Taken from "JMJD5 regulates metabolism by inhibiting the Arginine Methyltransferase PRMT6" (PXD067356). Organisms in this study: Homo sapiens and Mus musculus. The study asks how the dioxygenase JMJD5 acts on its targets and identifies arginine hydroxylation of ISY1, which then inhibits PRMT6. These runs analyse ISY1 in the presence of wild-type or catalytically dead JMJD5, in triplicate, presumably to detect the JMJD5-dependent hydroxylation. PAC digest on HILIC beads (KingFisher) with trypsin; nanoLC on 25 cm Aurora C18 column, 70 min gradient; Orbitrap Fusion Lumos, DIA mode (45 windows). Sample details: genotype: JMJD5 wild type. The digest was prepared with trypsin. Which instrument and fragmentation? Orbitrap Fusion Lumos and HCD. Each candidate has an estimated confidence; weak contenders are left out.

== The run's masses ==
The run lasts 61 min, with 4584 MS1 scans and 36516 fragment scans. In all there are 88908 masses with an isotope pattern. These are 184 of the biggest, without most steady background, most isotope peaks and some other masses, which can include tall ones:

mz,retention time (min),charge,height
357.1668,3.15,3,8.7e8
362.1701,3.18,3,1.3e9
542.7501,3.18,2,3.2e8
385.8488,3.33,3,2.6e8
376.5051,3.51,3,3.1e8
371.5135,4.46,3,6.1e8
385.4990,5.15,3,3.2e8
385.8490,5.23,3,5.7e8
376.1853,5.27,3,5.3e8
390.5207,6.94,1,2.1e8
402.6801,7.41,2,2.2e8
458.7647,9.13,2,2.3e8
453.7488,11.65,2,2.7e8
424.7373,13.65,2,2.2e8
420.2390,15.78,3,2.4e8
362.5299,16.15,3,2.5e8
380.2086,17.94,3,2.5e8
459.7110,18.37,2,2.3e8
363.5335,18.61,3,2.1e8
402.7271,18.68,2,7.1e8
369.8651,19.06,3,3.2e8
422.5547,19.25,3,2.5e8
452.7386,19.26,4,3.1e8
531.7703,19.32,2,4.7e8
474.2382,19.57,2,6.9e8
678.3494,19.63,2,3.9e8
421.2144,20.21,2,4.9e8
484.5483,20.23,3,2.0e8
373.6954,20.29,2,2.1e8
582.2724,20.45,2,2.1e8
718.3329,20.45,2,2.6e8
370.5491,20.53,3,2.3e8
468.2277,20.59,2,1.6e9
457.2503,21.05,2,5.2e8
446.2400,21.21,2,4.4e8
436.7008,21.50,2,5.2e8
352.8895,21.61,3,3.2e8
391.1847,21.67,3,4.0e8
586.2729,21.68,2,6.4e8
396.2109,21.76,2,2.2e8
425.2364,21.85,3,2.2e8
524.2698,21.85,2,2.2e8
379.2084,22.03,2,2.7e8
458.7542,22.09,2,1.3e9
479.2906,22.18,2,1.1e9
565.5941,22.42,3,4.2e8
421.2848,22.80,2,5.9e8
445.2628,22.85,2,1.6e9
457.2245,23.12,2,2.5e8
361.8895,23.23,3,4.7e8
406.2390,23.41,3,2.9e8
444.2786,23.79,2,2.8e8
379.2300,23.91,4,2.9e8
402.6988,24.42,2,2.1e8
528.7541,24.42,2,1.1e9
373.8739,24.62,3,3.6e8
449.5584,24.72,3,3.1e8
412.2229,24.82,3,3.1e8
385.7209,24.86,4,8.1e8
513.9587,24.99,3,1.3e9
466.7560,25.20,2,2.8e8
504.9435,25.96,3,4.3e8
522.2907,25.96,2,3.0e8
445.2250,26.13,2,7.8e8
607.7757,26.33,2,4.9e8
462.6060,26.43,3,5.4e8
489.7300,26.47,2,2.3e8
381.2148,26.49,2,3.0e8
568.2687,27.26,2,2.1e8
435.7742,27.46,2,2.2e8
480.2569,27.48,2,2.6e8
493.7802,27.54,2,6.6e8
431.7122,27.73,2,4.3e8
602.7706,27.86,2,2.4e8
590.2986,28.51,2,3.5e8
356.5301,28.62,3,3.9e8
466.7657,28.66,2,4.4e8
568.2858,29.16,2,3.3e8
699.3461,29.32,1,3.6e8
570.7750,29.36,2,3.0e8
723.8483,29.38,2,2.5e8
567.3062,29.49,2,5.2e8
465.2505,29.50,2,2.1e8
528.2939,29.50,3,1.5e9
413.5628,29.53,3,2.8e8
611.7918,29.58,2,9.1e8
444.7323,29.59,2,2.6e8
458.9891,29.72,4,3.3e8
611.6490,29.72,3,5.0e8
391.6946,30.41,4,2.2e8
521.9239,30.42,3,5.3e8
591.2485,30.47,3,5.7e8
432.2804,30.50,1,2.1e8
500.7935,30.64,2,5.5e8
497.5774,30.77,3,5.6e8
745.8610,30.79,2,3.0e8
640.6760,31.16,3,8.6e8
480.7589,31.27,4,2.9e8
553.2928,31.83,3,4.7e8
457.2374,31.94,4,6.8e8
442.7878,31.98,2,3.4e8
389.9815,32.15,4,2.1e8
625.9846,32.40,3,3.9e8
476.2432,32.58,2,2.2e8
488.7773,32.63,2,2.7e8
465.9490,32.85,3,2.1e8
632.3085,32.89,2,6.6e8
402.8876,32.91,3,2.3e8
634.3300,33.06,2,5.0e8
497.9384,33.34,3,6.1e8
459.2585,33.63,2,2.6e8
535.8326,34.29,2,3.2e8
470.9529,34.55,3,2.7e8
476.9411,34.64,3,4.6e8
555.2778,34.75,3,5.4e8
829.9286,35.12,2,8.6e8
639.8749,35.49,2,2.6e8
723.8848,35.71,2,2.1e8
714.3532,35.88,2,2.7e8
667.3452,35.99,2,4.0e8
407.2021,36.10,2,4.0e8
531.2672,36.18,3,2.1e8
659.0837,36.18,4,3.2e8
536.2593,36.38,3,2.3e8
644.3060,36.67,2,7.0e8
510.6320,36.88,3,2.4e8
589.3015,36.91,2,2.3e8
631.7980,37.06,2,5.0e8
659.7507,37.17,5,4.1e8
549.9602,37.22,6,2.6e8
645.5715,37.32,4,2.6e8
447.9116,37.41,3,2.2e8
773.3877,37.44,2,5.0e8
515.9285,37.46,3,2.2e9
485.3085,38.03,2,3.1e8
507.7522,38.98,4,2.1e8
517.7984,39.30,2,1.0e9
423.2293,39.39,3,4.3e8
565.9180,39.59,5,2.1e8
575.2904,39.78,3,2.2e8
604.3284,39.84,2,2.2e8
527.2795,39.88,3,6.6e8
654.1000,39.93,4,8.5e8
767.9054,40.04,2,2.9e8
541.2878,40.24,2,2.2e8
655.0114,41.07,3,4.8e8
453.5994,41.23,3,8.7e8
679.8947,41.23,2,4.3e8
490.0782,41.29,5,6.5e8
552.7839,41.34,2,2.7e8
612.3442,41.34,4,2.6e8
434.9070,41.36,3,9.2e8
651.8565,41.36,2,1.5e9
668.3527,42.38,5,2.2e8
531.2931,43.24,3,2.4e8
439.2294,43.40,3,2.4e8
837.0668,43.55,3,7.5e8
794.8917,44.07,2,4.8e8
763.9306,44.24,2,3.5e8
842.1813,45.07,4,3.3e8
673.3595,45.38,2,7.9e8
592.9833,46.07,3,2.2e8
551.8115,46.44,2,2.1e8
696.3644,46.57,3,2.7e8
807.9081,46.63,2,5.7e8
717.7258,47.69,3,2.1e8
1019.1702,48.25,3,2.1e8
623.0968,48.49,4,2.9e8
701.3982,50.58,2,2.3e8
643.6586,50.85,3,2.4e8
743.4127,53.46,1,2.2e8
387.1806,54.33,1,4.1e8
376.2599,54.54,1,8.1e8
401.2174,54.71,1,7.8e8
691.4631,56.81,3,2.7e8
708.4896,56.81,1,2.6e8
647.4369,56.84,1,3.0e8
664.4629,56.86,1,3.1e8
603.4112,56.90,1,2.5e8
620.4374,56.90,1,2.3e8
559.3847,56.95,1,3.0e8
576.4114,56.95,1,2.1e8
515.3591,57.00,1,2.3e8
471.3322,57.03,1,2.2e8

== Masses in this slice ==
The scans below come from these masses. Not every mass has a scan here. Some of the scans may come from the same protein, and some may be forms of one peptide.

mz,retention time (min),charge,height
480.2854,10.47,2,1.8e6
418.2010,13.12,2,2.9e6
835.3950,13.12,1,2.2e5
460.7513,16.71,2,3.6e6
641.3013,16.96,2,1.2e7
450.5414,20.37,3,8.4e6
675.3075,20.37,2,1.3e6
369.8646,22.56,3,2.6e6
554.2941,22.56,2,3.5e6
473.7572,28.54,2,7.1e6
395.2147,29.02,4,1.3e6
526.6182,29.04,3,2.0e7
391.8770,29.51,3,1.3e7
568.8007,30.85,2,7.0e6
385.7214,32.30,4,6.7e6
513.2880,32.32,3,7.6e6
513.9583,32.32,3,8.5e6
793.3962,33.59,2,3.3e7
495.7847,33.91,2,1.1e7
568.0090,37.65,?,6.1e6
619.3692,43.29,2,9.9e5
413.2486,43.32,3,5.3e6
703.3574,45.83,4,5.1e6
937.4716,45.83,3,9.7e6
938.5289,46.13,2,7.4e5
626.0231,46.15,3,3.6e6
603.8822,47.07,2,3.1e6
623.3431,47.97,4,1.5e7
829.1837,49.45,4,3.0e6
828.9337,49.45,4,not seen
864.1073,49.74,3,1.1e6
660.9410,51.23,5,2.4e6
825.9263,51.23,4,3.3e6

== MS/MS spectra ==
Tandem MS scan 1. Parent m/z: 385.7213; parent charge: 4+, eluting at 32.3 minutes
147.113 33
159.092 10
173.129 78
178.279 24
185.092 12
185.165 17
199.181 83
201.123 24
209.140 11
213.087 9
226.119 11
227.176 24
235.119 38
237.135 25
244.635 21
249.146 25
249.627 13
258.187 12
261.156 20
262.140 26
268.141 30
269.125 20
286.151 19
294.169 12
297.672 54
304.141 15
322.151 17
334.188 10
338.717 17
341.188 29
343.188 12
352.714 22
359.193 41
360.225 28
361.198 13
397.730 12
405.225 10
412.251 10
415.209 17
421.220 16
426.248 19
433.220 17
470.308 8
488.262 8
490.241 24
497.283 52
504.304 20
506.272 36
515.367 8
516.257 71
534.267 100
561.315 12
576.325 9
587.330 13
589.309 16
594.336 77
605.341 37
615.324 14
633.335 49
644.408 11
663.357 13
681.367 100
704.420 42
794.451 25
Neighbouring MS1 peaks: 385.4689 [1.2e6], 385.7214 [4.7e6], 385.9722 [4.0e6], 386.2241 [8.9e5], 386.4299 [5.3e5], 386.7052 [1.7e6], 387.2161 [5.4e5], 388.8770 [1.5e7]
Explained peaks:
147.11  y1 +K
262.14  y2 +D
359.19  y3 +P
201.12  b2 +SL
470.31  b4 +LR
704.42  b6 +PH
352.71  b6 2+
426.25  b7 2+ +F
173.13  a2
ID: SLLRPHFLNTPDK picked at isotope +2 (probable, 90%)

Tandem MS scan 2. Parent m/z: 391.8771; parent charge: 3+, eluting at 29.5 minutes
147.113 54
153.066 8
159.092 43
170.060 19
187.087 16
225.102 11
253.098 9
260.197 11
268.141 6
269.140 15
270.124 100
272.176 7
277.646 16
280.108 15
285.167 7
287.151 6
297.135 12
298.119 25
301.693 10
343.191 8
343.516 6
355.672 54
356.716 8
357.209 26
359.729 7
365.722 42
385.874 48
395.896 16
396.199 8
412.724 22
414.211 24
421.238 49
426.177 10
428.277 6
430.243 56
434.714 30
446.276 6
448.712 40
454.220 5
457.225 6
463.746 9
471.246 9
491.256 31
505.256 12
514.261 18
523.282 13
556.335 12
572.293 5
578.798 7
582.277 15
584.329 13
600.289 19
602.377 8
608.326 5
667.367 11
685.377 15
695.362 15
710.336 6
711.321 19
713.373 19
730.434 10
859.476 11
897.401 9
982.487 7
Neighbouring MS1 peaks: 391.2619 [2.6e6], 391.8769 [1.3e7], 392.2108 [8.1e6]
Explained peaks:
147.11  y1 +K
260.20  y2 +I
446.28  y3 +W
602.38  y4 +R
301.69  y4 2+
730.43  y5 +Q
365.72  y5 2+
859.48  y6 +E
430.24  y6 2+
523.28  y7 2+ +W
514.26  b7 2+
357.21  y5-NH3 2+
421.24  y6-H2O 2+
297.14  b2-H2O
298.12  b2-NH3
426.18  b3-H2O
710.34  b5-H2O
711.32  b5-NH3
355.67  b5-H2O 2+
897.40  b6-NH3
448.71  b6-H2O 2+
505.26  b7-H2O 2+
287.15  a2
385.87  parent-H2O 3+
285.17  int(QR)
343.19  int(RW)
396.20  int(EQR-H2O)
414.21  int(EQR)
471.25  int(QRW)
584.33  int(QRWI)
600.29  int(WEQR)
159.09  W immonium
ID: QWEQRWIK (secure, 99%)

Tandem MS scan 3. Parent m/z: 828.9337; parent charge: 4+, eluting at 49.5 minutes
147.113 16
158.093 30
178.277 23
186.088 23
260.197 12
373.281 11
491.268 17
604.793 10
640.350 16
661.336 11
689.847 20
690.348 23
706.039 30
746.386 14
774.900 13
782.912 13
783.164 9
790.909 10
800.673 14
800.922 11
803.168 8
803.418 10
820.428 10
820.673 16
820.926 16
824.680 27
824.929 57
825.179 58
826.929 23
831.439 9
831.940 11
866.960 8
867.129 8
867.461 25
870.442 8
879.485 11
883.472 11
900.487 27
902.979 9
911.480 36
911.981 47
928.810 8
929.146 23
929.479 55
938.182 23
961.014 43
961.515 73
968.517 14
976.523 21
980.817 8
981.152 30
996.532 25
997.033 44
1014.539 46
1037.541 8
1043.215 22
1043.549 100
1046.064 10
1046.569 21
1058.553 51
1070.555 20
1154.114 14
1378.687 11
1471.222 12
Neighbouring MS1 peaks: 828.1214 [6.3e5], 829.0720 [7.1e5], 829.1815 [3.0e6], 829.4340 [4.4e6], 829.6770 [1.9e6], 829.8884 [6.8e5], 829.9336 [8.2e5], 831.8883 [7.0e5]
Explained peaks:
147.11  y1 +K
260.20  y2 +L
373.28  y3 +L
790.91  y14 2+
911.48  y17 2+ +GLA
996.53  y19 2+ +GL
867.13  y25 3+
1043.22  y30 3+
186.09  b2 +NA
870.44  b8
604.79  b12 2+
661.34  b13 2+ +L
1378.69  b14 +G
689.85  b14 2+
746.39  b15 2+ +L
774.90  b16 2+ +G
831.44  b17 2+ +L
866.96  b18 2+ +A
980.82  b29 3+
158.09  a2
824.68  parent-NH3 4+
690.35  b14 2+ isotope
824.93  parent-NH3 4+ isotope
825.18  parent-NH3 4+ 2nd isotope
831.94  b17 2+ isotope
911.98  y17 2+ isotope
997.03  y19 2+ isotope
ID: NASNDIVRHGGSLGLGLAAMGTARQDVYDLLK (probable, 90%)

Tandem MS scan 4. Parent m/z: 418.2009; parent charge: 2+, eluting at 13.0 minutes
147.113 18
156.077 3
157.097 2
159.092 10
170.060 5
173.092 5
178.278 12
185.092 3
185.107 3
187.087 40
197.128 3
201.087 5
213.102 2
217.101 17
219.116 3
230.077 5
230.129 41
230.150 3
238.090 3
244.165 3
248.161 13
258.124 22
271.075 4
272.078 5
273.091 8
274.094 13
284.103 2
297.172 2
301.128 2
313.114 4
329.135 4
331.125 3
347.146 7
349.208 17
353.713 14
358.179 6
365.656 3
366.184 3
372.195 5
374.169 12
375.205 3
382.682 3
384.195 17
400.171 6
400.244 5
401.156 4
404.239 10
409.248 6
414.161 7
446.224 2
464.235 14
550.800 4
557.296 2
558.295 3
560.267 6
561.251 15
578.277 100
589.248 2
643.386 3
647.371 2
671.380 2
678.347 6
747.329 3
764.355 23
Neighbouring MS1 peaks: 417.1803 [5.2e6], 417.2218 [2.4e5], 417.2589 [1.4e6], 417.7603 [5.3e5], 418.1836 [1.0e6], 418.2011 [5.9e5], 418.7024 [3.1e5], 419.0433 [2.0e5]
Explained peaks:
147.11  y1 +K
248.16  y2 +T
349.21  y3 +T
464.24  y4 +D
578.28  y5 +N
764.36  y6 +W
382.68  y6 2+
258.12  b2 +AW
230.15  y2-H2O
446.22  y4-H2O
560.27  y5-H2O
561.25  y5-NH3
747.33  y6-NH3
374.17  y6-NH3 2+
230.13  a2
230.08  int(ND)
301.13  int(WN)
313.11  int(NDT-H2O)
331.13  int(NDT)
159.09  W immonium
ID: AWNDTTK (secure, 99%)

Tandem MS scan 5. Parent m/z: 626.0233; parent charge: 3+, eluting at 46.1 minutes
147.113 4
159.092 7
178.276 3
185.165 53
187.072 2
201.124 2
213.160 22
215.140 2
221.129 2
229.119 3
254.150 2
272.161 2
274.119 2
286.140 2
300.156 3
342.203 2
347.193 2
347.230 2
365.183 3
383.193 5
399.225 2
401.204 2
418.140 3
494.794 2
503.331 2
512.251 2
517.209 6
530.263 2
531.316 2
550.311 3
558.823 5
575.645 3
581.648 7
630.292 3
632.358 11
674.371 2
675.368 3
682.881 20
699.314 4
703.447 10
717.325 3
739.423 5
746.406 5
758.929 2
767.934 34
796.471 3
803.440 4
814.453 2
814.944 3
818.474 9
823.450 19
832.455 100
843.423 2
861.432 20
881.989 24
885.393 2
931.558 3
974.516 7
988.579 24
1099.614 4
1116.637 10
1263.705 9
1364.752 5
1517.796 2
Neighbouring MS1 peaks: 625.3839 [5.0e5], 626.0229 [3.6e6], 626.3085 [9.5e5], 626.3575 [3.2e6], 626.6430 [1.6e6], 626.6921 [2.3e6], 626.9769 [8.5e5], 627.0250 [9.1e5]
Explained peaks:
147.11  y1 +K
347.23  y3 +SL
503.33  y4 +R
703.45  y6 +SL
818.47  y7 +D
931.56  y8 +L
988.58  y9 +G
494.79  y9 2+
1116.64  y10 +Q
558.82  y10 2+
1263.71  y11 +F
632.36  y11 2+
1364.75  y12 +T
682.88  y12 2+
739.42  y13 2+ +L
767.93  y14 2+ +G
832.46  y15 2+ +E
881.99  y16 2+ +V
213.16  b2 +IV
342.20  b3 +E
399.23  b4 +G
1099.61  y10-NH3
550.31  y10-NH3 2+
674.37  y12-NH3 2+
758.93  y14-H2O 2+
823.45  y15-H2O 2+
185.17  a2
187.07  int(EG)
201.12  int(SL)
215.14  int(LT)
229.12  int(VE)
254.15  int(GLT-H2O)
272.16  int(GLT)
286.14  int(VEG)
300.16  int(EGL)
401.20  int(EGLT)
ID: IVEGLTFQGLDSLRSLK (secure, 99%)

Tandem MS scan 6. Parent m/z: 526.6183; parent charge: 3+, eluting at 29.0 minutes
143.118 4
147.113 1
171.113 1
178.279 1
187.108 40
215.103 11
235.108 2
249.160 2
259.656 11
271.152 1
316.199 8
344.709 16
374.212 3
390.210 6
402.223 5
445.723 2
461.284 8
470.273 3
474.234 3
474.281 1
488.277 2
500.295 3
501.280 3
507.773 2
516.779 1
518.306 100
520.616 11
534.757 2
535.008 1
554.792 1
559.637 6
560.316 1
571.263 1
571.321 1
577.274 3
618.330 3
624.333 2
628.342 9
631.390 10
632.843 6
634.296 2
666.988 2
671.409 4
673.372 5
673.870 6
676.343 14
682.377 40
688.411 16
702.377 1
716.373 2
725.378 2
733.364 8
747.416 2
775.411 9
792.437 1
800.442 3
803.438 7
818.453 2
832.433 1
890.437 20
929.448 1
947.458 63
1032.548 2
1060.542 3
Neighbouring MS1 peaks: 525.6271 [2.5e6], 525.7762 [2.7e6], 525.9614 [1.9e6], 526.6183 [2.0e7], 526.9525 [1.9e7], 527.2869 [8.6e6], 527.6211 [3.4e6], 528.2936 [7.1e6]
Explained peaks:
147.11  y1 +K
461.28  y4 +GRT
518.31  y5 +G
259.66  y5 2+
631.39  y6 +L
316.20  y6 2+
688.41  y7 +G
344.71  y7 2+
803.44  y8 +D
402.22  y8 2+
554.79  y11 2+ +TGF
632.84  y12 2+ +R
682.38  y13 2+ +V
488.28  y14 3+ +V
215.10  b2 +DV
470.27  b4 +VR
571.32  b5 +T
628.34  b6 +G
775.41  b7 +F
890.44  b8 +D
445.72  b8 2+
947.46  b9 +G
474.23  b9 2+
1060.54  b10 +L
716.37  b14 2+
500.30  y5-H2O
501.28  y5-NH3
624.33  y12-NH3 2+
673.37  y13-H2O 2+
673.87  y13-NH3 2+
929.45  b9-H2O
187.11  a2
747.42  a7
1032.55  a10
520.62  parent-H2O 3+
143.12  int(GL-CO)
171.11  int(GL)
271.15  int(GGR)
ID: DVVRTGFDGLGGRTK (secure, 99%)

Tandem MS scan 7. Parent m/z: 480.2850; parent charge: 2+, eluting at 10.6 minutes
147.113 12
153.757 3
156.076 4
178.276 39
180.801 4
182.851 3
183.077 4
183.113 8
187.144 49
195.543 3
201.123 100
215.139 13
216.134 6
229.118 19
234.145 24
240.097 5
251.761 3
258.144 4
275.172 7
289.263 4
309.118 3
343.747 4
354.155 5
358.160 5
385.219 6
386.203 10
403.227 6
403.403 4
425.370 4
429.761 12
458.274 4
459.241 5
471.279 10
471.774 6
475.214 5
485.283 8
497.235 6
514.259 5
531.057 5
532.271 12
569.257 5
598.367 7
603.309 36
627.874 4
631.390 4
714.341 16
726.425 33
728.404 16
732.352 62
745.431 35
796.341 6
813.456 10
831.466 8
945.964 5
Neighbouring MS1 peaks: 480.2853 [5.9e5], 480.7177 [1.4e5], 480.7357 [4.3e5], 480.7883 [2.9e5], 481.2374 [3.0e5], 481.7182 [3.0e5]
Explained peaks:
147.11  y1 +K
234.15  y2 +S
631.39  y5 +RIQ
745.43  y6 +N
429.76  y7 2+ +L
215.14  b2 +TL
485.28  b4 +NR
598.37  b5 +I
726.43  b6 +Q
813.46  b7 +S
216.13  y2-H2O
728.40  y6-NH3
187.14  a2
471.28  parent-H2O 2+
471.77  parent-NH3 2+
ID: TLNRIQSK (secure, 99%)
Likely co-fragmented peptide: DLEAEQQK [z=2] - b2 229.12, y2 275.17, b3 358.16, y3 403.23, y4 532.27, y5 603.31, y6 732.35

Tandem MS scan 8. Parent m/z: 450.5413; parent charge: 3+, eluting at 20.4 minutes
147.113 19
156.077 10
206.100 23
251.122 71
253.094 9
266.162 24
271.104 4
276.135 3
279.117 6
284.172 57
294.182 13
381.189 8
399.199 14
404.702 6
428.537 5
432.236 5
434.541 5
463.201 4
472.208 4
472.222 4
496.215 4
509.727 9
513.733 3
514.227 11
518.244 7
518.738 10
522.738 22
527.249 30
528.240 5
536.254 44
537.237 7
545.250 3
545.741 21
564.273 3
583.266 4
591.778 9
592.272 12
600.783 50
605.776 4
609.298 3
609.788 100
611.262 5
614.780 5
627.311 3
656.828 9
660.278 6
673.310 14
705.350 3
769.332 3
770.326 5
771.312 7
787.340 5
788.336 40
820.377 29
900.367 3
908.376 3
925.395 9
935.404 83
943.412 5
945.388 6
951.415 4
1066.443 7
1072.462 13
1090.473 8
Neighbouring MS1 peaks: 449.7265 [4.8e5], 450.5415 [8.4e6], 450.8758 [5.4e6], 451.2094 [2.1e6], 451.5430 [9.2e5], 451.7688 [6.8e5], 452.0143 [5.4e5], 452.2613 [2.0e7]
Explained peaks:
147.11  y1 +K
284.17  y2 +H
399.20  y3 +D
514.23  y4 +D
627.31  y5 +L
787.34  y6 +C[+57.0215]
472.22  y7 2+ +R
536.25  y8 2+ +Q
609.79  y9 2+ +F
279.12  b2 +MF
951.42  b7
1066.44  b8 +D
266.16  y2-H2O
381.19  y3-H2O
496.22  y4-H2O
609.30  y5-H2O
769.33  y6-H2O
527.25  y8-H2O 2+
600.78  y9-H2O 2+
251.12  a2
253.09  int(DH)
276.14  int(FQ)
432.24  int(FQR)
545.25  int(RC[+57.0215]LD)
ID: MFQRC[+57.0215]LDDHK (secure, 99%)

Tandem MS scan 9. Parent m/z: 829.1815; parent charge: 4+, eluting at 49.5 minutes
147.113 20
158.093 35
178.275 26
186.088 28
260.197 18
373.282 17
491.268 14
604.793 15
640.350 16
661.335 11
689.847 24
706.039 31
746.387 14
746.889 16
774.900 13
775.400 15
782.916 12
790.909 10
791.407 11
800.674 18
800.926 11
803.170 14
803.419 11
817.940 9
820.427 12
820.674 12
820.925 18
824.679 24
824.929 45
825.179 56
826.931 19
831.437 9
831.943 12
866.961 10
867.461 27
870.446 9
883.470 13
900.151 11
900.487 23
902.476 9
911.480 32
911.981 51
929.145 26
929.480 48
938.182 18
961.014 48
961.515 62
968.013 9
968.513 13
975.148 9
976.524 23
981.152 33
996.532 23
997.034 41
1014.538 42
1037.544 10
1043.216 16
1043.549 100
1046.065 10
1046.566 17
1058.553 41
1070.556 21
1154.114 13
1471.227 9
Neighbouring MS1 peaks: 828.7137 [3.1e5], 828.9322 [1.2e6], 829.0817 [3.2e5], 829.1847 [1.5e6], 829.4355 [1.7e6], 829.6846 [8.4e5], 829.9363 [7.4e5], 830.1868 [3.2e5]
Against scan 3, this peptide measures about 0.99 Da heavier. The peaks in common include scan 3's b14 2+, b15 2+, b16 2+, b17 2+, b18 2+, y1, y2 and y3. Moved by the same mass, divided by the ion's charge: scan 3's b29 3+ to 981.15, y14 2+ to 791.41, y17 2+ to 911.98, y19 2+ to 997.03, y25 3+ to 867.46.
Explained peaks:
147.11  y1 +K
260.20  y2 +L
373.28  y3 +L
791.41  y14 2+
826.93  y15 2+ +A
883.47  y16 2+ +L
911.98  y17 2+ +G
968.51  y18 2+ +L
997.03  y19 2+ +G
1154.11  y23 2+
867.46  y25 3+ +RH
900.49  y26 3+ +V
938.18  y27 3+ +I
976.52  y28 3+ +D
1014.54  y29 3+ +N
1043.55  y30 3+ +S
782.92  y30 4+
800.67  y31 4+ +A
186.09  b2 +NA
870.45  b8
604.79  b12 2+
661.34  b13 2+ +L
689.85  b14 2+ +G
746.39  b15 2+ +L
774.90  b16 2+ +G
831.44  b17 2+ +L
866.96  b18 2+ +A
902.48  b19 2+ +A
968.01  b20 2+ +M
1471.23  b29 2+
981.15  b29 3+
746.89  y13-H2O 2+
158.09  a2
824.68  parent-H2O 4+
824.93  parent-NH3 4+
775.40  b16 2+ isotope
800.93  y31 4+ isotope
825.18  parent-NH3 4+ isotope
831.94  b17 2+ isotope
ID: NASNDIVRHGGSLGLGLAAMGTARQ[+0.9840]DVYDLLK (probable, 85%); or none of these (outside chance, 15%)

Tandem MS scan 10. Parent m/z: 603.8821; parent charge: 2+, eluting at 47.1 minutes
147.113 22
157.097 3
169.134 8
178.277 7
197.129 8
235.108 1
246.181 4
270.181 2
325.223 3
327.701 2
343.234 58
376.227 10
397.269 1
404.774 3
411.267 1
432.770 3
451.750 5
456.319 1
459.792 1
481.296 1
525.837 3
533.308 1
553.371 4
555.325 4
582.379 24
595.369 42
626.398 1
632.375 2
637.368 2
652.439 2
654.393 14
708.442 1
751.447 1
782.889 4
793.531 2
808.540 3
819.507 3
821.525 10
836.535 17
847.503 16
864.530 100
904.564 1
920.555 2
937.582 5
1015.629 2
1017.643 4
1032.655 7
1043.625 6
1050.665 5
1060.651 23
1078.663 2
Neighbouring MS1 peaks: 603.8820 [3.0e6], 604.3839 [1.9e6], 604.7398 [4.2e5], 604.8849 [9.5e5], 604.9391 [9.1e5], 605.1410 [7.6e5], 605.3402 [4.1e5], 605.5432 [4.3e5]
Explained peaks:
147.11  y1 +K
246.18  y2 +V
343.23  y3 +P
456.32  y4 +I
553.37  y5 +P
652.44  y6 +V
808.54  y7 +R
404.77  y7 2+
937.58  y8 +E
1050.67  y9 +L
525.84  y9 2+
157.10  b1 +[+43.0058]-L
270.18  b2 +L
555.33  b4 +ER
654.39  b5 +V
327.70  b5 2+
751.45  b6 +P
376.23  b6 2+
864.53  b7 +I
432.77  b7 2+
481.30  b8 2+ +P
1060.65  b9 +V
325.22  y3-H2O
920.56  y8-NH3
1032.66  y9-H2O
637.37  b5-NH3
847.50  b7-NH3
1043.63  b9-NH3
626.40  a5
836.54  a7
595.37  parent-NH3 2+
169.13  int(VP-CO)
197.13  int(VP)
ID: [+43.0058]-LLERVPIPVK (favoured, 80%); or none of these (outside chance, 20%)

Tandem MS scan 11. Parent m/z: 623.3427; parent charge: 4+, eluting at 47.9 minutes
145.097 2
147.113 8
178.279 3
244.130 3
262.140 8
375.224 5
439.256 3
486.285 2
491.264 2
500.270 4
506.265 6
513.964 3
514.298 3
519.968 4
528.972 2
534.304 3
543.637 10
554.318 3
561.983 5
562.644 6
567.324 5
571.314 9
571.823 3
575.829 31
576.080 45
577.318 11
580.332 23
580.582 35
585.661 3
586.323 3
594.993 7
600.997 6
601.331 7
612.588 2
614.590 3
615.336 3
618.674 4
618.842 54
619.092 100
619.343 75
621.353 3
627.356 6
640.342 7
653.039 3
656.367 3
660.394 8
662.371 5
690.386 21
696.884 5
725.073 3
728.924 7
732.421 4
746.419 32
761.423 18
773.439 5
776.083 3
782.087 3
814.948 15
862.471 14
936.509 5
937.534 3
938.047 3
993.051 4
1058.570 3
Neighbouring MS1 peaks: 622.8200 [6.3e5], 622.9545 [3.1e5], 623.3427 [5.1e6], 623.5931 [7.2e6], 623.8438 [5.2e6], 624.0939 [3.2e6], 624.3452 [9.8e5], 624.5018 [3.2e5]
Explained peaks:
147.11  y1 +K
262.14  y2 +D
375.22  y3 +L
506.27  y4 +M
690.39  y6 +AL
761.42  y7 +A
862.47  y8 +T
500.27  y9 2+ +H
627.36  y16 3+
773.44  y20 3+
580.33  y20 4+
640.34  b11 2+
696.88  b12 2+ +L
746.42  b13 2+ +V
814.95  b14 2+ +H
543.64  b14 3+
577.32  b15 3+ +T
601.00  b16 3+ +A
936.51  b17 2+ +A
993.05  b18 2+ +L
662.37  b18 3+
1058.57  b19 2+ +M
782.09  b21 3+ +LD
244.13  y2-H2O
491.26  y9-H2O 2+
618.84  parent-H2O 4+
619.09  parent-NH3 4+
439.26  int(DPLL)
580.58  y20 4+ isotope
601.33  b16 3+ isotope
619.34  parent-NH3 4+ isotope
ID: GDPLLDQRRLDLVHTAALMLDK (secure, 99%)

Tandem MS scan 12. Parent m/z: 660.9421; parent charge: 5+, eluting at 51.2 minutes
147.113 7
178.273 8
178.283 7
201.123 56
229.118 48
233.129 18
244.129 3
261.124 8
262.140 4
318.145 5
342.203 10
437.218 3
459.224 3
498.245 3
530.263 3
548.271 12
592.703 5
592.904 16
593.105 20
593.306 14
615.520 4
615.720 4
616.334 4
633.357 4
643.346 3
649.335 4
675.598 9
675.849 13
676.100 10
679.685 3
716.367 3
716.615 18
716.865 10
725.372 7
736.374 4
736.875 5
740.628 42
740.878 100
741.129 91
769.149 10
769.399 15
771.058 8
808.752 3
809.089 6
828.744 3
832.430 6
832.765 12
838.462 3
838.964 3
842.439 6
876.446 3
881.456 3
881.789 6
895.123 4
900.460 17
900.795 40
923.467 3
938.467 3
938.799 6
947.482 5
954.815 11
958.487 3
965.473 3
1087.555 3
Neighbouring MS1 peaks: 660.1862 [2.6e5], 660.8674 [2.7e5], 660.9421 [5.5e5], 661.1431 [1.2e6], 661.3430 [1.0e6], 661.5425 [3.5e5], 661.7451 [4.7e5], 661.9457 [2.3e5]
Explained peaks:
147.11  y1 +K
262.14  y2 +D
679.69  y18 3+
1087.56  y19 2+ +H
725.37  y19 3+
771.06  y20 3+ +H
808.75  y21 3+ +I
832.43  y22 3+ +A
881.46  y23 3+ +F
900.46  y24 3+ +G
954.82  y25 3+ +Y
592.70  y26 5+ +P
229.12  b2 +DL
342.20  b3 +L
244.13  y2-H2O
201.12  a2
318.15  int(PYG)
649.34  int(PYGFAI)
592.90  y26 5+ isotope
593.11  y26 5+ 2nd isotope
593.31  y26 5+ 3rd isotope
809.09  y21 3+ isotope
832.77  y22 3+ isotope
881.79  y23 3+ isotope
900.80  y24 3+ isotope
ID: DLLPYGFAIHHAGMTRVDRTLVEDLFADK (probable, 90%)

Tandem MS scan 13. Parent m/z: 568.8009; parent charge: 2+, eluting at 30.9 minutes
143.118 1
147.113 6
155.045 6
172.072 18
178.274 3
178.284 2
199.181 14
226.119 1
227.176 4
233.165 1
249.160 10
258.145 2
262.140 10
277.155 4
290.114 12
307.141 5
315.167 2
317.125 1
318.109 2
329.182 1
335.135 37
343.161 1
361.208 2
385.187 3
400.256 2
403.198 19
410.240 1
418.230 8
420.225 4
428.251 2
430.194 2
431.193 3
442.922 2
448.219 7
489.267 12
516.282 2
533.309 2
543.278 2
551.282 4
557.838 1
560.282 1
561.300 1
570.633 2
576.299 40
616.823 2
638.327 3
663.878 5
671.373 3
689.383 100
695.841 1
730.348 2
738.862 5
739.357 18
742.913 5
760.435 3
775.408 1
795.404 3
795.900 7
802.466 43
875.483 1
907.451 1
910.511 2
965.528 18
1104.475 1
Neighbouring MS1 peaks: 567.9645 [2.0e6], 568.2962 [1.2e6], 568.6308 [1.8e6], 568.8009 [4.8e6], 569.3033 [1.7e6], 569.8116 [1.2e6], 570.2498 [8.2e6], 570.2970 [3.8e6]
Explained peaks:
147.11  y1 +K
262.14  y2 +D
361.21  y3 +V
418.23  y4 +G
489.27  y5 +A
576.30  y6 +S
689.38  y7 +L
802.47  y8 +I
965.53  y9 +Y
172.07  b2 +GN
335.14  b3 +Y
448.22  b4 +I
561.30  b5 +L
671.37  y7-H2O
155.05  b2-NH3
317.13  b3-H2O
318.11  b3-NH3
431.19  b4-NH3
307.14  a3
420.23  a4
533.31  a5
199.18  int(IL-CO)
227.18  int(IL)
249.16  int(YI-CO)
277.16  int(YI)
315.17  int(SAGV)
329.18  int(LSAG)
343.16  int(AGVD)
ID: GNYILSAGVDK (secure, 99%)

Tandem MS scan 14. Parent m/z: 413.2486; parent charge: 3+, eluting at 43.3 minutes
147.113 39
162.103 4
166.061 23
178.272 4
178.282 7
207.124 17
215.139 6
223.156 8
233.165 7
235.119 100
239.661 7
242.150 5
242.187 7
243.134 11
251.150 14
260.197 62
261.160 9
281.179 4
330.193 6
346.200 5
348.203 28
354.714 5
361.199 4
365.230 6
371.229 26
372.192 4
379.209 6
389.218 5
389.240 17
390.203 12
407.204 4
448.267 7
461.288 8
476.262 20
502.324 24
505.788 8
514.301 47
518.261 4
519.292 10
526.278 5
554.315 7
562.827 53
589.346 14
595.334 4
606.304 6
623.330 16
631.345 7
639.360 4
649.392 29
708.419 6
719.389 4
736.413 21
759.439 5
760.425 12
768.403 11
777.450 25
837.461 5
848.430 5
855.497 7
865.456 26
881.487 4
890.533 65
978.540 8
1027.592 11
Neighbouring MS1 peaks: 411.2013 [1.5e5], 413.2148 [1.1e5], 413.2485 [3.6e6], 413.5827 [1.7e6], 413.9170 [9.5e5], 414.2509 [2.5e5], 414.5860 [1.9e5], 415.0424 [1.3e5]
Explained peaks:
147.11  y1 +K
260.20  y2 +L
389.24  y3 +E
502.32  y4 +L
649.39  y5 +F
777.45  y6 +Q
890.53  y7 +L
1027.59  y8 +H
514.30  y8 2+
562.83  y9 2+ +P
348.20  b3 +LPH
461.29  b4 +L
589.35  b5 +Q
736.41  b6 +F
978.54  b8 +LE
242.19  y2-H2O
371.23  y3-H2O
759.44  y6-H2O
760.43  y6-NH3
505.79  y8-NH3 2+
554.32  y9-NH3 2+
330.19  b3-H2O
719.39  b6-NH3
708.42  a6
207.12  int(PH-CO)
215.14  int(LE-CO)
223.16  int(HL-CO)
233.17  int(FL-CO)
235.12  int(PH)
242.15  int(LQ)
243.13  int(LE)
251.15  int(HL)
261.16  int(FL)
372.19  int(FLE-H2O)
379.21  int(HLQ)
389.22  int(LQF)
390.20  int(FLE)
476.26  int(PHLQ)
518.26  int(QFLE)
526.28  int(HLQF)
623.33  int(PHLQF)
ID: LPHLQFLELK (secure, 99%)

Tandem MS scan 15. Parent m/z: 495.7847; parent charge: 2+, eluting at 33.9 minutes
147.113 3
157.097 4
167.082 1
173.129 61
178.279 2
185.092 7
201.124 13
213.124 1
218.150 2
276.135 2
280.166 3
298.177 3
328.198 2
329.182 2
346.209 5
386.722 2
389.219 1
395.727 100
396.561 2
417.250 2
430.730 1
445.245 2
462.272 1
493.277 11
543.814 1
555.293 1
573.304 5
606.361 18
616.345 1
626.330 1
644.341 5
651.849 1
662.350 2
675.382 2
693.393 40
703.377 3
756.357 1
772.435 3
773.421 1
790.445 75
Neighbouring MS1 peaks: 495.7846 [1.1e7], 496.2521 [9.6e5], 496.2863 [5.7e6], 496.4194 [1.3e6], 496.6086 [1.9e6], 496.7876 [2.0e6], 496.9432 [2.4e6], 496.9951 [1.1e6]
Explained peaks:
147.11  y1 +K
218.15  y2 +A
346.21  y3 +Q
493.28  y4 +F
606.36  y5 +L
693.39  y6 +S
790.45  y7 +P
395.73  y7 2+
201.12  b2 +TV
298.18  b3 +P
773.42  b7
328.20  y3-H2O
329.18  y3-NH3
675.38  y6-H2O
772.44  y7-H2O
386.72  y7-H2O 2+
280.17  b3-H2O
173.13  a2
157.10  int(PS-CO)
167.08  int(PS-H2O)
185.09  int(PS)
276.14  int(FQ)
389.22  int(LFQ)
445.25  int(PSLF)
573.30  int(PSLFQ)
644.34  int(PSLFQA)
ID: TVPSLFQAK (secure, 99%)

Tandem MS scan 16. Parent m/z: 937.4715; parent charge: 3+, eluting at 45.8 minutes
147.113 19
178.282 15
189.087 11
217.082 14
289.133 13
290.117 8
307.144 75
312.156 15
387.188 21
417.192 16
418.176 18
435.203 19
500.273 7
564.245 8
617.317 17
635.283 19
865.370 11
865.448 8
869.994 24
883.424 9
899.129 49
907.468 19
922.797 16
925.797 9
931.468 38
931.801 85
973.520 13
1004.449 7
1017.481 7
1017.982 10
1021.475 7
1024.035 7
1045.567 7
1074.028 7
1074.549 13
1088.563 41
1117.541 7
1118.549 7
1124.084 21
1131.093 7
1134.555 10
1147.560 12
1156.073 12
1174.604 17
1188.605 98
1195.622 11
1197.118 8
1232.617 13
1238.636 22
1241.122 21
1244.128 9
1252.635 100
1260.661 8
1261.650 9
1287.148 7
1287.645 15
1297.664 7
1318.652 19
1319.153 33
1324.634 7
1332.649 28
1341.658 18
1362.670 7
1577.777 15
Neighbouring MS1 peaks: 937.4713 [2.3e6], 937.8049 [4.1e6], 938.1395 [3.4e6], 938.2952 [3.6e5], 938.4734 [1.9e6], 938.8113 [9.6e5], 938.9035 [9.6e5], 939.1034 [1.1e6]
Explained peaks:
147.11  y1 +K
307.14  y2 +C[+57.0215]
435.20  y3 +Q
564.25  y4 +E
635.28  y5 +A
865.37  y7 +TE
1021.48  y8 +R
1134.56  y9 +L
617.32  y10 2+ +V
1362.67  y11 +E
883.42  y16 2+
1156.07  y20 2+
1241.12  y22 2+ +GL
1297.66  y23 2+ +L
865.45  y23 3+
899.13  y24 3+ +T
217.08  b2 +DT
387.19  b4 +LG
500.27  b5 +L
1045.57  b9
1260.66  b12 +GSA
1577.78  b15 +STE
973.52  b18 2+ +VLR
1024.04  b19 2+ +T
1088.56  b20 2+ +E
1124.08  b21 2+ +A
1188.61  b22 2+ +E
1252.64  b23 2+ +Q
1332.65  b24 2+ +C[+57.0215]
289.13  y2-H2O
290.12  y2-NH3
417.19  y3-H2O
418.18  y3-NH3
1004.45  y8-NH3
1017.48  y18-NH3 2+
1074.03  y19-NH3 2+
1147.56  y20-NH3 2+
1232.62  y22-NH3 2+
312.16  b3-H2O
1244.13  b23-NH3 2+
189.09  a2
931.47  parent-H2O 3+
931.80  parent-NH3 3+
1017.98  y18-NH3 2+ isotope
ID: DTLGLFLREGSASTEVLRTEAEQC[+57.0215]K (secure, 99%)

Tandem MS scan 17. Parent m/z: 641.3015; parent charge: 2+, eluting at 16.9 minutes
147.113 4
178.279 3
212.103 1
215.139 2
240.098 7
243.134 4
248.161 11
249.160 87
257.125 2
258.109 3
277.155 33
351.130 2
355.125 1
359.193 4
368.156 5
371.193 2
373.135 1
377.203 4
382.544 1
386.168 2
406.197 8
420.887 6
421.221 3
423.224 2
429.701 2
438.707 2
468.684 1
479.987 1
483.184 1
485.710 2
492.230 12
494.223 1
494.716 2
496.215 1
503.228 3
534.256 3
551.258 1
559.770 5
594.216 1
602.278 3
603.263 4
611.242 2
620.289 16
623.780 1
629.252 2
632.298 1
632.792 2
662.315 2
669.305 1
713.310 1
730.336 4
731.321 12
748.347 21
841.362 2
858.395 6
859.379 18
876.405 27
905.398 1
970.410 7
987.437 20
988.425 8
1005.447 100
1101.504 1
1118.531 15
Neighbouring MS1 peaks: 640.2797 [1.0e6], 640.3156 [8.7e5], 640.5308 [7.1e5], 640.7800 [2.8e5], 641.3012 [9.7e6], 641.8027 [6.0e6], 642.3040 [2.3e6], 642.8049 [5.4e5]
Explained peaks:
147.11  y1 +K
248.16  y2 +T
377.20  y3 +E
492.23  y4 +D
620.29  y5 +Q
748.35  y6 +Q
876.41  y7 +Q
438.71  y7 2+
1005.45  y8 +E
503.23  y8 2+
1118.53  y9 +L
559.77  y9 2+
277.16  b2 +YL
406.20  b3 +E
534.26  b4 +Q
662.32  b5 +Q
905.40  b7 +QD
359.19  y3-H2O
602.28  y5-H2O
603.26  y5-NH3
730.34  y6-H2O
731.32  y6-NH3
858.40  y7-H2O
859.38  y7-NH3
429.70  y7-H2O 2+
987.44  y8-H2O
988.43  y8-NH3
494.22  y8-H2O 2+
494.72  y8-NH3 2+
1101.50  y9-NH3
551.26  y9-NH3 2+
249.16  a2
632.30  parent-H2O 2+
632.79  parent-NH3 2+
215.14  int(LE-CO)
240.10  int(EQ-H2O)
243.13  int(LE)
257.13  int(QQ)
258.11  int(EQ)
355.13  int(QDE-H2O)
368.16  int(EQQ-H2O)
371.19  int(LEQ)
373.14  int(QDE)
386.17  int(EQQ)
ID: YLEQQQDETK (secure, 99%)

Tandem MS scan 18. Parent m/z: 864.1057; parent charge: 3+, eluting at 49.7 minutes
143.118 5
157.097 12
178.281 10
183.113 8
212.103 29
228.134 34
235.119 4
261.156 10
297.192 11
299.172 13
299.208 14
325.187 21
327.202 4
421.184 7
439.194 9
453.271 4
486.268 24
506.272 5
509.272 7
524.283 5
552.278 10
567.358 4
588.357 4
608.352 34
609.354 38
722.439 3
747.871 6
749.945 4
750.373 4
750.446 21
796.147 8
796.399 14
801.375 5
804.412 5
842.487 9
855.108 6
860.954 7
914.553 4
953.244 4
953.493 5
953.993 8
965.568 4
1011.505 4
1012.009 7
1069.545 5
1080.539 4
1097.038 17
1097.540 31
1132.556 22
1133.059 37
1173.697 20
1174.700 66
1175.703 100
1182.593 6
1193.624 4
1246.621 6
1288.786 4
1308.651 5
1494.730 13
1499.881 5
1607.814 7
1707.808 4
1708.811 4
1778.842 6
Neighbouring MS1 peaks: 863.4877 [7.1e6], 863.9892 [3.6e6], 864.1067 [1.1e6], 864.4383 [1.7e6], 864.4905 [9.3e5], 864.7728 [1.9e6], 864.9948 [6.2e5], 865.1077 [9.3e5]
Explained peaks:
261.16  y2 +NK
486.27  y4 +PQ
1080.54  y9
1193.62  y10 +I
1308.65  y11 +D
1494.73  y12 +W
747.87  y12 2+
1607.81  y13 +I
804.41  y13 2+
860.95  y14 2+ +L
953.99  y15 2+ +W
1011.51  y16 2+ +D
1097.04  y18 2+ +GN
1132.56  y19 2+ +A
157.10  b2 +VG
228.13  b3 +A
327.20  b4 +V
552.28  b7-NH3
299.21  a4
299.17  int(GAVA)
1012.01  y16 2+ isotope
1097.54  y18 2+ isotope
1133.06  y19 2+ isotope
ID: VGAVAGNDWLIWDITRSSYPQNK (secure, 99%)

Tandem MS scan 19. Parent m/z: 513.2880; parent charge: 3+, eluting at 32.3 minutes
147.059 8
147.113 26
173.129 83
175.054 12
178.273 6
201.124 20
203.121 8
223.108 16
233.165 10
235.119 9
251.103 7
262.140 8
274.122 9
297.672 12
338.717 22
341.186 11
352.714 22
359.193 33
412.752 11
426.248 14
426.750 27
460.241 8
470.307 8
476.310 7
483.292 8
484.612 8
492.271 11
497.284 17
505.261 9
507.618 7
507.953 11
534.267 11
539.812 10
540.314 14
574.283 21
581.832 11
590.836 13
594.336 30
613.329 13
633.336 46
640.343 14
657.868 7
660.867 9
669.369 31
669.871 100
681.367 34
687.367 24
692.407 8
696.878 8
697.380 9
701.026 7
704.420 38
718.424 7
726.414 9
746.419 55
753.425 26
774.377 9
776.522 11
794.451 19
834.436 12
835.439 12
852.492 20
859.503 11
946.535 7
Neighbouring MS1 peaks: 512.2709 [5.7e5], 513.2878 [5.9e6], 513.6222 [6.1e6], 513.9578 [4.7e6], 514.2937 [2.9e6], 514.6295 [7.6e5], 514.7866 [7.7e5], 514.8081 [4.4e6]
Explained peaks:
147.11  y1 +K
262.14  y2 +D
359.19  y3 +P
460.24  y4 +T
574.28  y5 +N
687.37  y6 +L
834.44  y7 +F
669.37  y11 2+
201.12  b2 +SL
470.31  b4 +LR
704.42  b6 +PH
352.71  b6 2+
426.25  b7 2+ +F
539.81  b9 2+ +LN
341.19  y3-H2O
173.13  a2
507.62  parent-NH3 3+
507.95  parent-NH3 3+ isotope
835.44  y7 isotope
ID: SLLRPHFLNTPDK (secure, 99%)

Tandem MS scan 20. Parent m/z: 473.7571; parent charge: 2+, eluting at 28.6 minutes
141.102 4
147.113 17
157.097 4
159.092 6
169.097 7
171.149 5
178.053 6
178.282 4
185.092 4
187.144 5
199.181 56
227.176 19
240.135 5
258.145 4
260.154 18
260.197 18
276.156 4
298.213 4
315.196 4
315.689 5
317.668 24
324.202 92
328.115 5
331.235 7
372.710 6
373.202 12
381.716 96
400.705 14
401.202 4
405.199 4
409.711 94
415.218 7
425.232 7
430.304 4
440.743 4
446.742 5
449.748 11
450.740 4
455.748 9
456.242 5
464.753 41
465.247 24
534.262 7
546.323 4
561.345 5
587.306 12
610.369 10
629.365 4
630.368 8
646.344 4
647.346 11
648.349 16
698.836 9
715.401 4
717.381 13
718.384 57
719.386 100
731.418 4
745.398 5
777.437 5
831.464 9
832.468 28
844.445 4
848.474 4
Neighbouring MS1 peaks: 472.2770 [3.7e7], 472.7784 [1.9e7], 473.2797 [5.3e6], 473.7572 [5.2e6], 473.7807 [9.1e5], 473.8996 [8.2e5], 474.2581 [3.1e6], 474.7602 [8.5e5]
Explained peaks: no ion series assigned
ID: unassigned

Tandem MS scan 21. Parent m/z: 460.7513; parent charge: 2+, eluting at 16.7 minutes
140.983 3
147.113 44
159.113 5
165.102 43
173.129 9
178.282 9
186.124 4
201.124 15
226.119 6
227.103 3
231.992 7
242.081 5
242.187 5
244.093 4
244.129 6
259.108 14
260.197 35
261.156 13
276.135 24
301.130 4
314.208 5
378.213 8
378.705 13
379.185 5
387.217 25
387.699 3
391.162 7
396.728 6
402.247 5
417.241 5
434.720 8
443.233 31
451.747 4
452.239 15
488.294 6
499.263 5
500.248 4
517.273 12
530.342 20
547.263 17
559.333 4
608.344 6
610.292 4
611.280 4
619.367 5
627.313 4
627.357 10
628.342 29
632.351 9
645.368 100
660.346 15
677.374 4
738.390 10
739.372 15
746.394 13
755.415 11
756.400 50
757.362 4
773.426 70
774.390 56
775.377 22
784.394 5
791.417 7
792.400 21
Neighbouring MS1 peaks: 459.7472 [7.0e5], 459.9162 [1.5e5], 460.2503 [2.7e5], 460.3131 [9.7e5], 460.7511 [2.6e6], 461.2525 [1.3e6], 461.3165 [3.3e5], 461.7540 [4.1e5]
Explained peaks:
147.11  y1 +K
261.16  y2 +N
530.34  y4 +RL
645.37  y5 +D
773.43  y6 +Q
387.22  y6 2+
276.14  b2 +FQ
391.16  b3 +D
547.26  b4 +R
660.35  b5 +L
774.39  b6 +N
387.70  b6 2+
244.13  y2-NH3
627.36  y5-H2O
628.34  y5-NH3
755.42  y6-H2O
756.40  y6-NH3
378.21  y6-H2O 2+
378.71  y6-NH3 2+
259.11  b2-NH3
757.36  b6-NH3
379.19  b6-NH3 2+
632.35  a5
746.39  a6
451.75  parent-H2O 2+
452.24  parent-NH3 2+
244.09  int(QD)
499.26  int(DRLN)
ID: FQDRLNK (secure, 99%)

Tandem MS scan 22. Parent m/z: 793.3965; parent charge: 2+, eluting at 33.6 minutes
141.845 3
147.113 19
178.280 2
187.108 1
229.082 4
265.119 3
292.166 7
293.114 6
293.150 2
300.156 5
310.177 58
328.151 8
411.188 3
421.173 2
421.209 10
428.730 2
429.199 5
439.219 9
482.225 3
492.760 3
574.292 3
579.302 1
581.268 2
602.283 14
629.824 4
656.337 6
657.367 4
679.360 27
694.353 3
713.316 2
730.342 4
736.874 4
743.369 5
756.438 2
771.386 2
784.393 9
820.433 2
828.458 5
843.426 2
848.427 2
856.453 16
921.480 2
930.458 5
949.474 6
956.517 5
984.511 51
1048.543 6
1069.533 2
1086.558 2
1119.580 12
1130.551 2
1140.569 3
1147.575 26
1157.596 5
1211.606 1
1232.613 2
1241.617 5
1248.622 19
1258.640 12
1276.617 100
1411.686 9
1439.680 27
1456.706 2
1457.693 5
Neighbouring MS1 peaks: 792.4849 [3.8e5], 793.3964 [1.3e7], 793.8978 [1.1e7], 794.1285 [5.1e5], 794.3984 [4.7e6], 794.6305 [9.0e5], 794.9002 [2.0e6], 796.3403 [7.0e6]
Explained peaks:
147.11  y1 +K
310.18  y2 +Y
439.22  y3 +E
602.28  y4 +Y
730.34  y5 +Q
843.43  y6 +L
930.46  y7 +S
1086.56  y8 +R
1157.60  y9 +A
579.30  y9 2+
1258.64  y10 +T
629.82  y10 2+
679.36  y11 2+ +V
736.87  y12 2+ +D
229.08  b2 +[+42.0106]-AD
328.15  b3 +V
429.20  b4 +T
656.34  b6 +AR
743.37  b7 +S
856.45  b8 +L
428.73  b8 2+
984.51  b9 +Q
492.76  b9 2+
1147.58  b10 +Y
574.29  b10 2+
1276.62  b11 +E
1439.68  b12 +Y
292.17  y2-H2O
293.15  y2-NH3
421.21  y3-H2O
713.32  y5-NH3
1069.53  y8-NH3
1140.57  y9-NH3
1241.62  y10-NH3
411.19  b4-H2O
482.23  b5-H2O
1130.55  b10-NH3
300.16  a3
828.46  a8
956.52  a9
1119.58  a10
1248.62  a11
1411.69  a12
784.39  parent-H2O 2+
265.12  int(YE-CO)
293.11  int(YE)
421.17  int(QYE)
ID: [+42.0106]-ADVTARSLQYEYK (secure, 99%)

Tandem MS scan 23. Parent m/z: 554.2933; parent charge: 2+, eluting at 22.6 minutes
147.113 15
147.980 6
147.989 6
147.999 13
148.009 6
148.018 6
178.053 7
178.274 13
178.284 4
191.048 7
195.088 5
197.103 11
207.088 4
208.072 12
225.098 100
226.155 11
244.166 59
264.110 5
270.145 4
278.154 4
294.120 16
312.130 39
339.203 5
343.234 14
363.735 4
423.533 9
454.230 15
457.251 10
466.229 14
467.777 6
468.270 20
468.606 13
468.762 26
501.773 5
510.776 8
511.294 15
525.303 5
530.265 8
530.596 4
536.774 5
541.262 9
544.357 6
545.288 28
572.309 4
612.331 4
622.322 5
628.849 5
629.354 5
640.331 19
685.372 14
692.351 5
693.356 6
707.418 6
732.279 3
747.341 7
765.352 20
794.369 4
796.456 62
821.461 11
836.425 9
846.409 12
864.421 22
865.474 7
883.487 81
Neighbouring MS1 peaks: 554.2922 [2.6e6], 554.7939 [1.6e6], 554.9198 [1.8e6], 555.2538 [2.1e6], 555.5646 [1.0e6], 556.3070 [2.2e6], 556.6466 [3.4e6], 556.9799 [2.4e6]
Explained peaks:
147.11  y1 +K
244.17  y2 +P
343.23  y3 +V
796.46  y7
883.49  y8 +S
510.78  y9 2+ +H
225.10  b2 +SH
312.13  b3 +S
765.35  b7
864.42  b8 +V
226.16  y2-H2O
865.47  y8-H2O
501.77  y9-H2O 2+
207.09  b2-H2O
294.12  b3-H2O
747.34  b7-H2O
846.41  b8-H2O
197.10  a2
836.43  a8
545.29  parent-H2O 2+
339.20  int(PIQ)
454.23  int(PIQD)
ID: SHSPIQDVPK (secure, 99%)

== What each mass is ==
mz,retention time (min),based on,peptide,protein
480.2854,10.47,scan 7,TLNRIQSK,SNRNP200
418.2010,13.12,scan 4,AWNDTTK,MAGED1
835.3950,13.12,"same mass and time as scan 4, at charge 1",AWNDTTK,MAGED1
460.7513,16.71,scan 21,FQDRLNK,SNRNP200
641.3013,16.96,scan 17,YLEQQQDETK,TRAIP
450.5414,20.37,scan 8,MFQRC[+57.0215]LDDHK,PSMD1
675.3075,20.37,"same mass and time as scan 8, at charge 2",MFQRC[+57.0215]LDDHK,PSMD1
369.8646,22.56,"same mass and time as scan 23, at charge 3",SHSPIQDVPK,TRAIP
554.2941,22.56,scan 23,SHSPIQDVPK,TRAIP
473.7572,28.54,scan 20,unlabelled,-
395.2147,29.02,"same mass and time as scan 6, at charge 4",DVVRTGFDGLGGRTK,TRAIP
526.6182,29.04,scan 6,DVVRTGFDGLGGRTK,TRAIP
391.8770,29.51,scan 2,QWEQRWIK,MED16
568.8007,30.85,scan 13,GNYILSAGVDK,TBL1X
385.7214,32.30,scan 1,SLLRPHFLNTPDK picked at isotope +2,MED16
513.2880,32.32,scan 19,SLLRPHFLNTPDK,MED16
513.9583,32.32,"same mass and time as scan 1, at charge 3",SLLRPHFLNTPDK picked at isotope +2,MED16
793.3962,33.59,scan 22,[+42.0106]-ADVTARSLQYEYK,SNRNP200
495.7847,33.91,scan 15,TVPSLFQAK,TRAIP
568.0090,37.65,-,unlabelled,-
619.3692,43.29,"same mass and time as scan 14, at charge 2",LPHLQFLELK,LRIG2
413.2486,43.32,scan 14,LPHLQFLELK,LRIG2
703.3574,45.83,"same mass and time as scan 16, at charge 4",DTLGLFLREGSASTEVLRTEAEQC[+57.0215]K,SNRNP200
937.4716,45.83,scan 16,DTLGLFLREGSASTEVLRTEAEQC[+57.0215]K,SNRNP200
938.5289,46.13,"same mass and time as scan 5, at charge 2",IVEGLTFQGLDSLRSLK,LRIG2
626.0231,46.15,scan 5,IVEGLTFQGLDSLRSLK,LRIG2
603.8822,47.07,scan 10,[+43.0058]-LLERVPIPVK (uncertain),"SNRNP200, if the peptide is right"
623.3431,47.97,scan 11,GDPLLDQRRLDLVHTAALMLDK,SNRNP200
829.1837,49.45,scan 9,NASNDIVRHGGSLGLGLAAMGTARQ[+0.9840]DVYDLLK,PSMD1
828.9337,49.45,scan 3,NASNDIVRHGGSLGLGLAAMGTARQDVYDLLK,PSMD1
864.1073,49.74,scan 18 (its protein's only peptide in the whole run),VGAVAGNDWLIWDITRSSYPQNK,NUP37 (rests on one peptide)
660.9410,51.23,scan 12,DLLPYGFAIHHAGMTRVDRTLVEDLFADK,SNRNP200
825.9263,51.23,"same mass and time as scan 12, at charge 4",DLLPYGFAIHHAGMTRVDRTLVEDLFADK,SNRNP200

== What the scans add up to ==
- Scans 1, 2 and 19: 2 peptides of Mediator of RNA polymerase II transcription subunit 16 (MED16, Q9Y2X0). These scans cover residues 562-574 and 818-825 of its 877 residues.
- Scans 3, 8 and 9: 2 peptides of 26S proteasome non-ATPase regulatory subunit 1 (PSMD1, Q99460). These scans cover residues 137-146 and 467-498 of its 953 residues.
- Scans 5 and 14: 2 peptides of Leucine-rich repeats and immunoglobulin-like domains protein 2 (LRIG2, O94898). These scans cover residues 214-223 and 229-245 of its 1065 residues.
- Scans 6, 15, 17 and 23: 4 peptides of E3 ubiquitin-protein ligase TRAIP (TRAIP, Q9BWF2). These scans cover residues 141-150, 345-354, 411-425 and 454-462 of its 469 residues.
- Scans 7, 11, 12, 16, 21 and 22: 6 peptides of U5 small nuclear ribonucleoprotein 200 kDa helicase (SNRNP200, O75643). These scans cover residues 2-14, 480-487, 746-770, 776-804, 945-966 and 1397-1403 of its 2136 residues. Scan 10 may belong here too.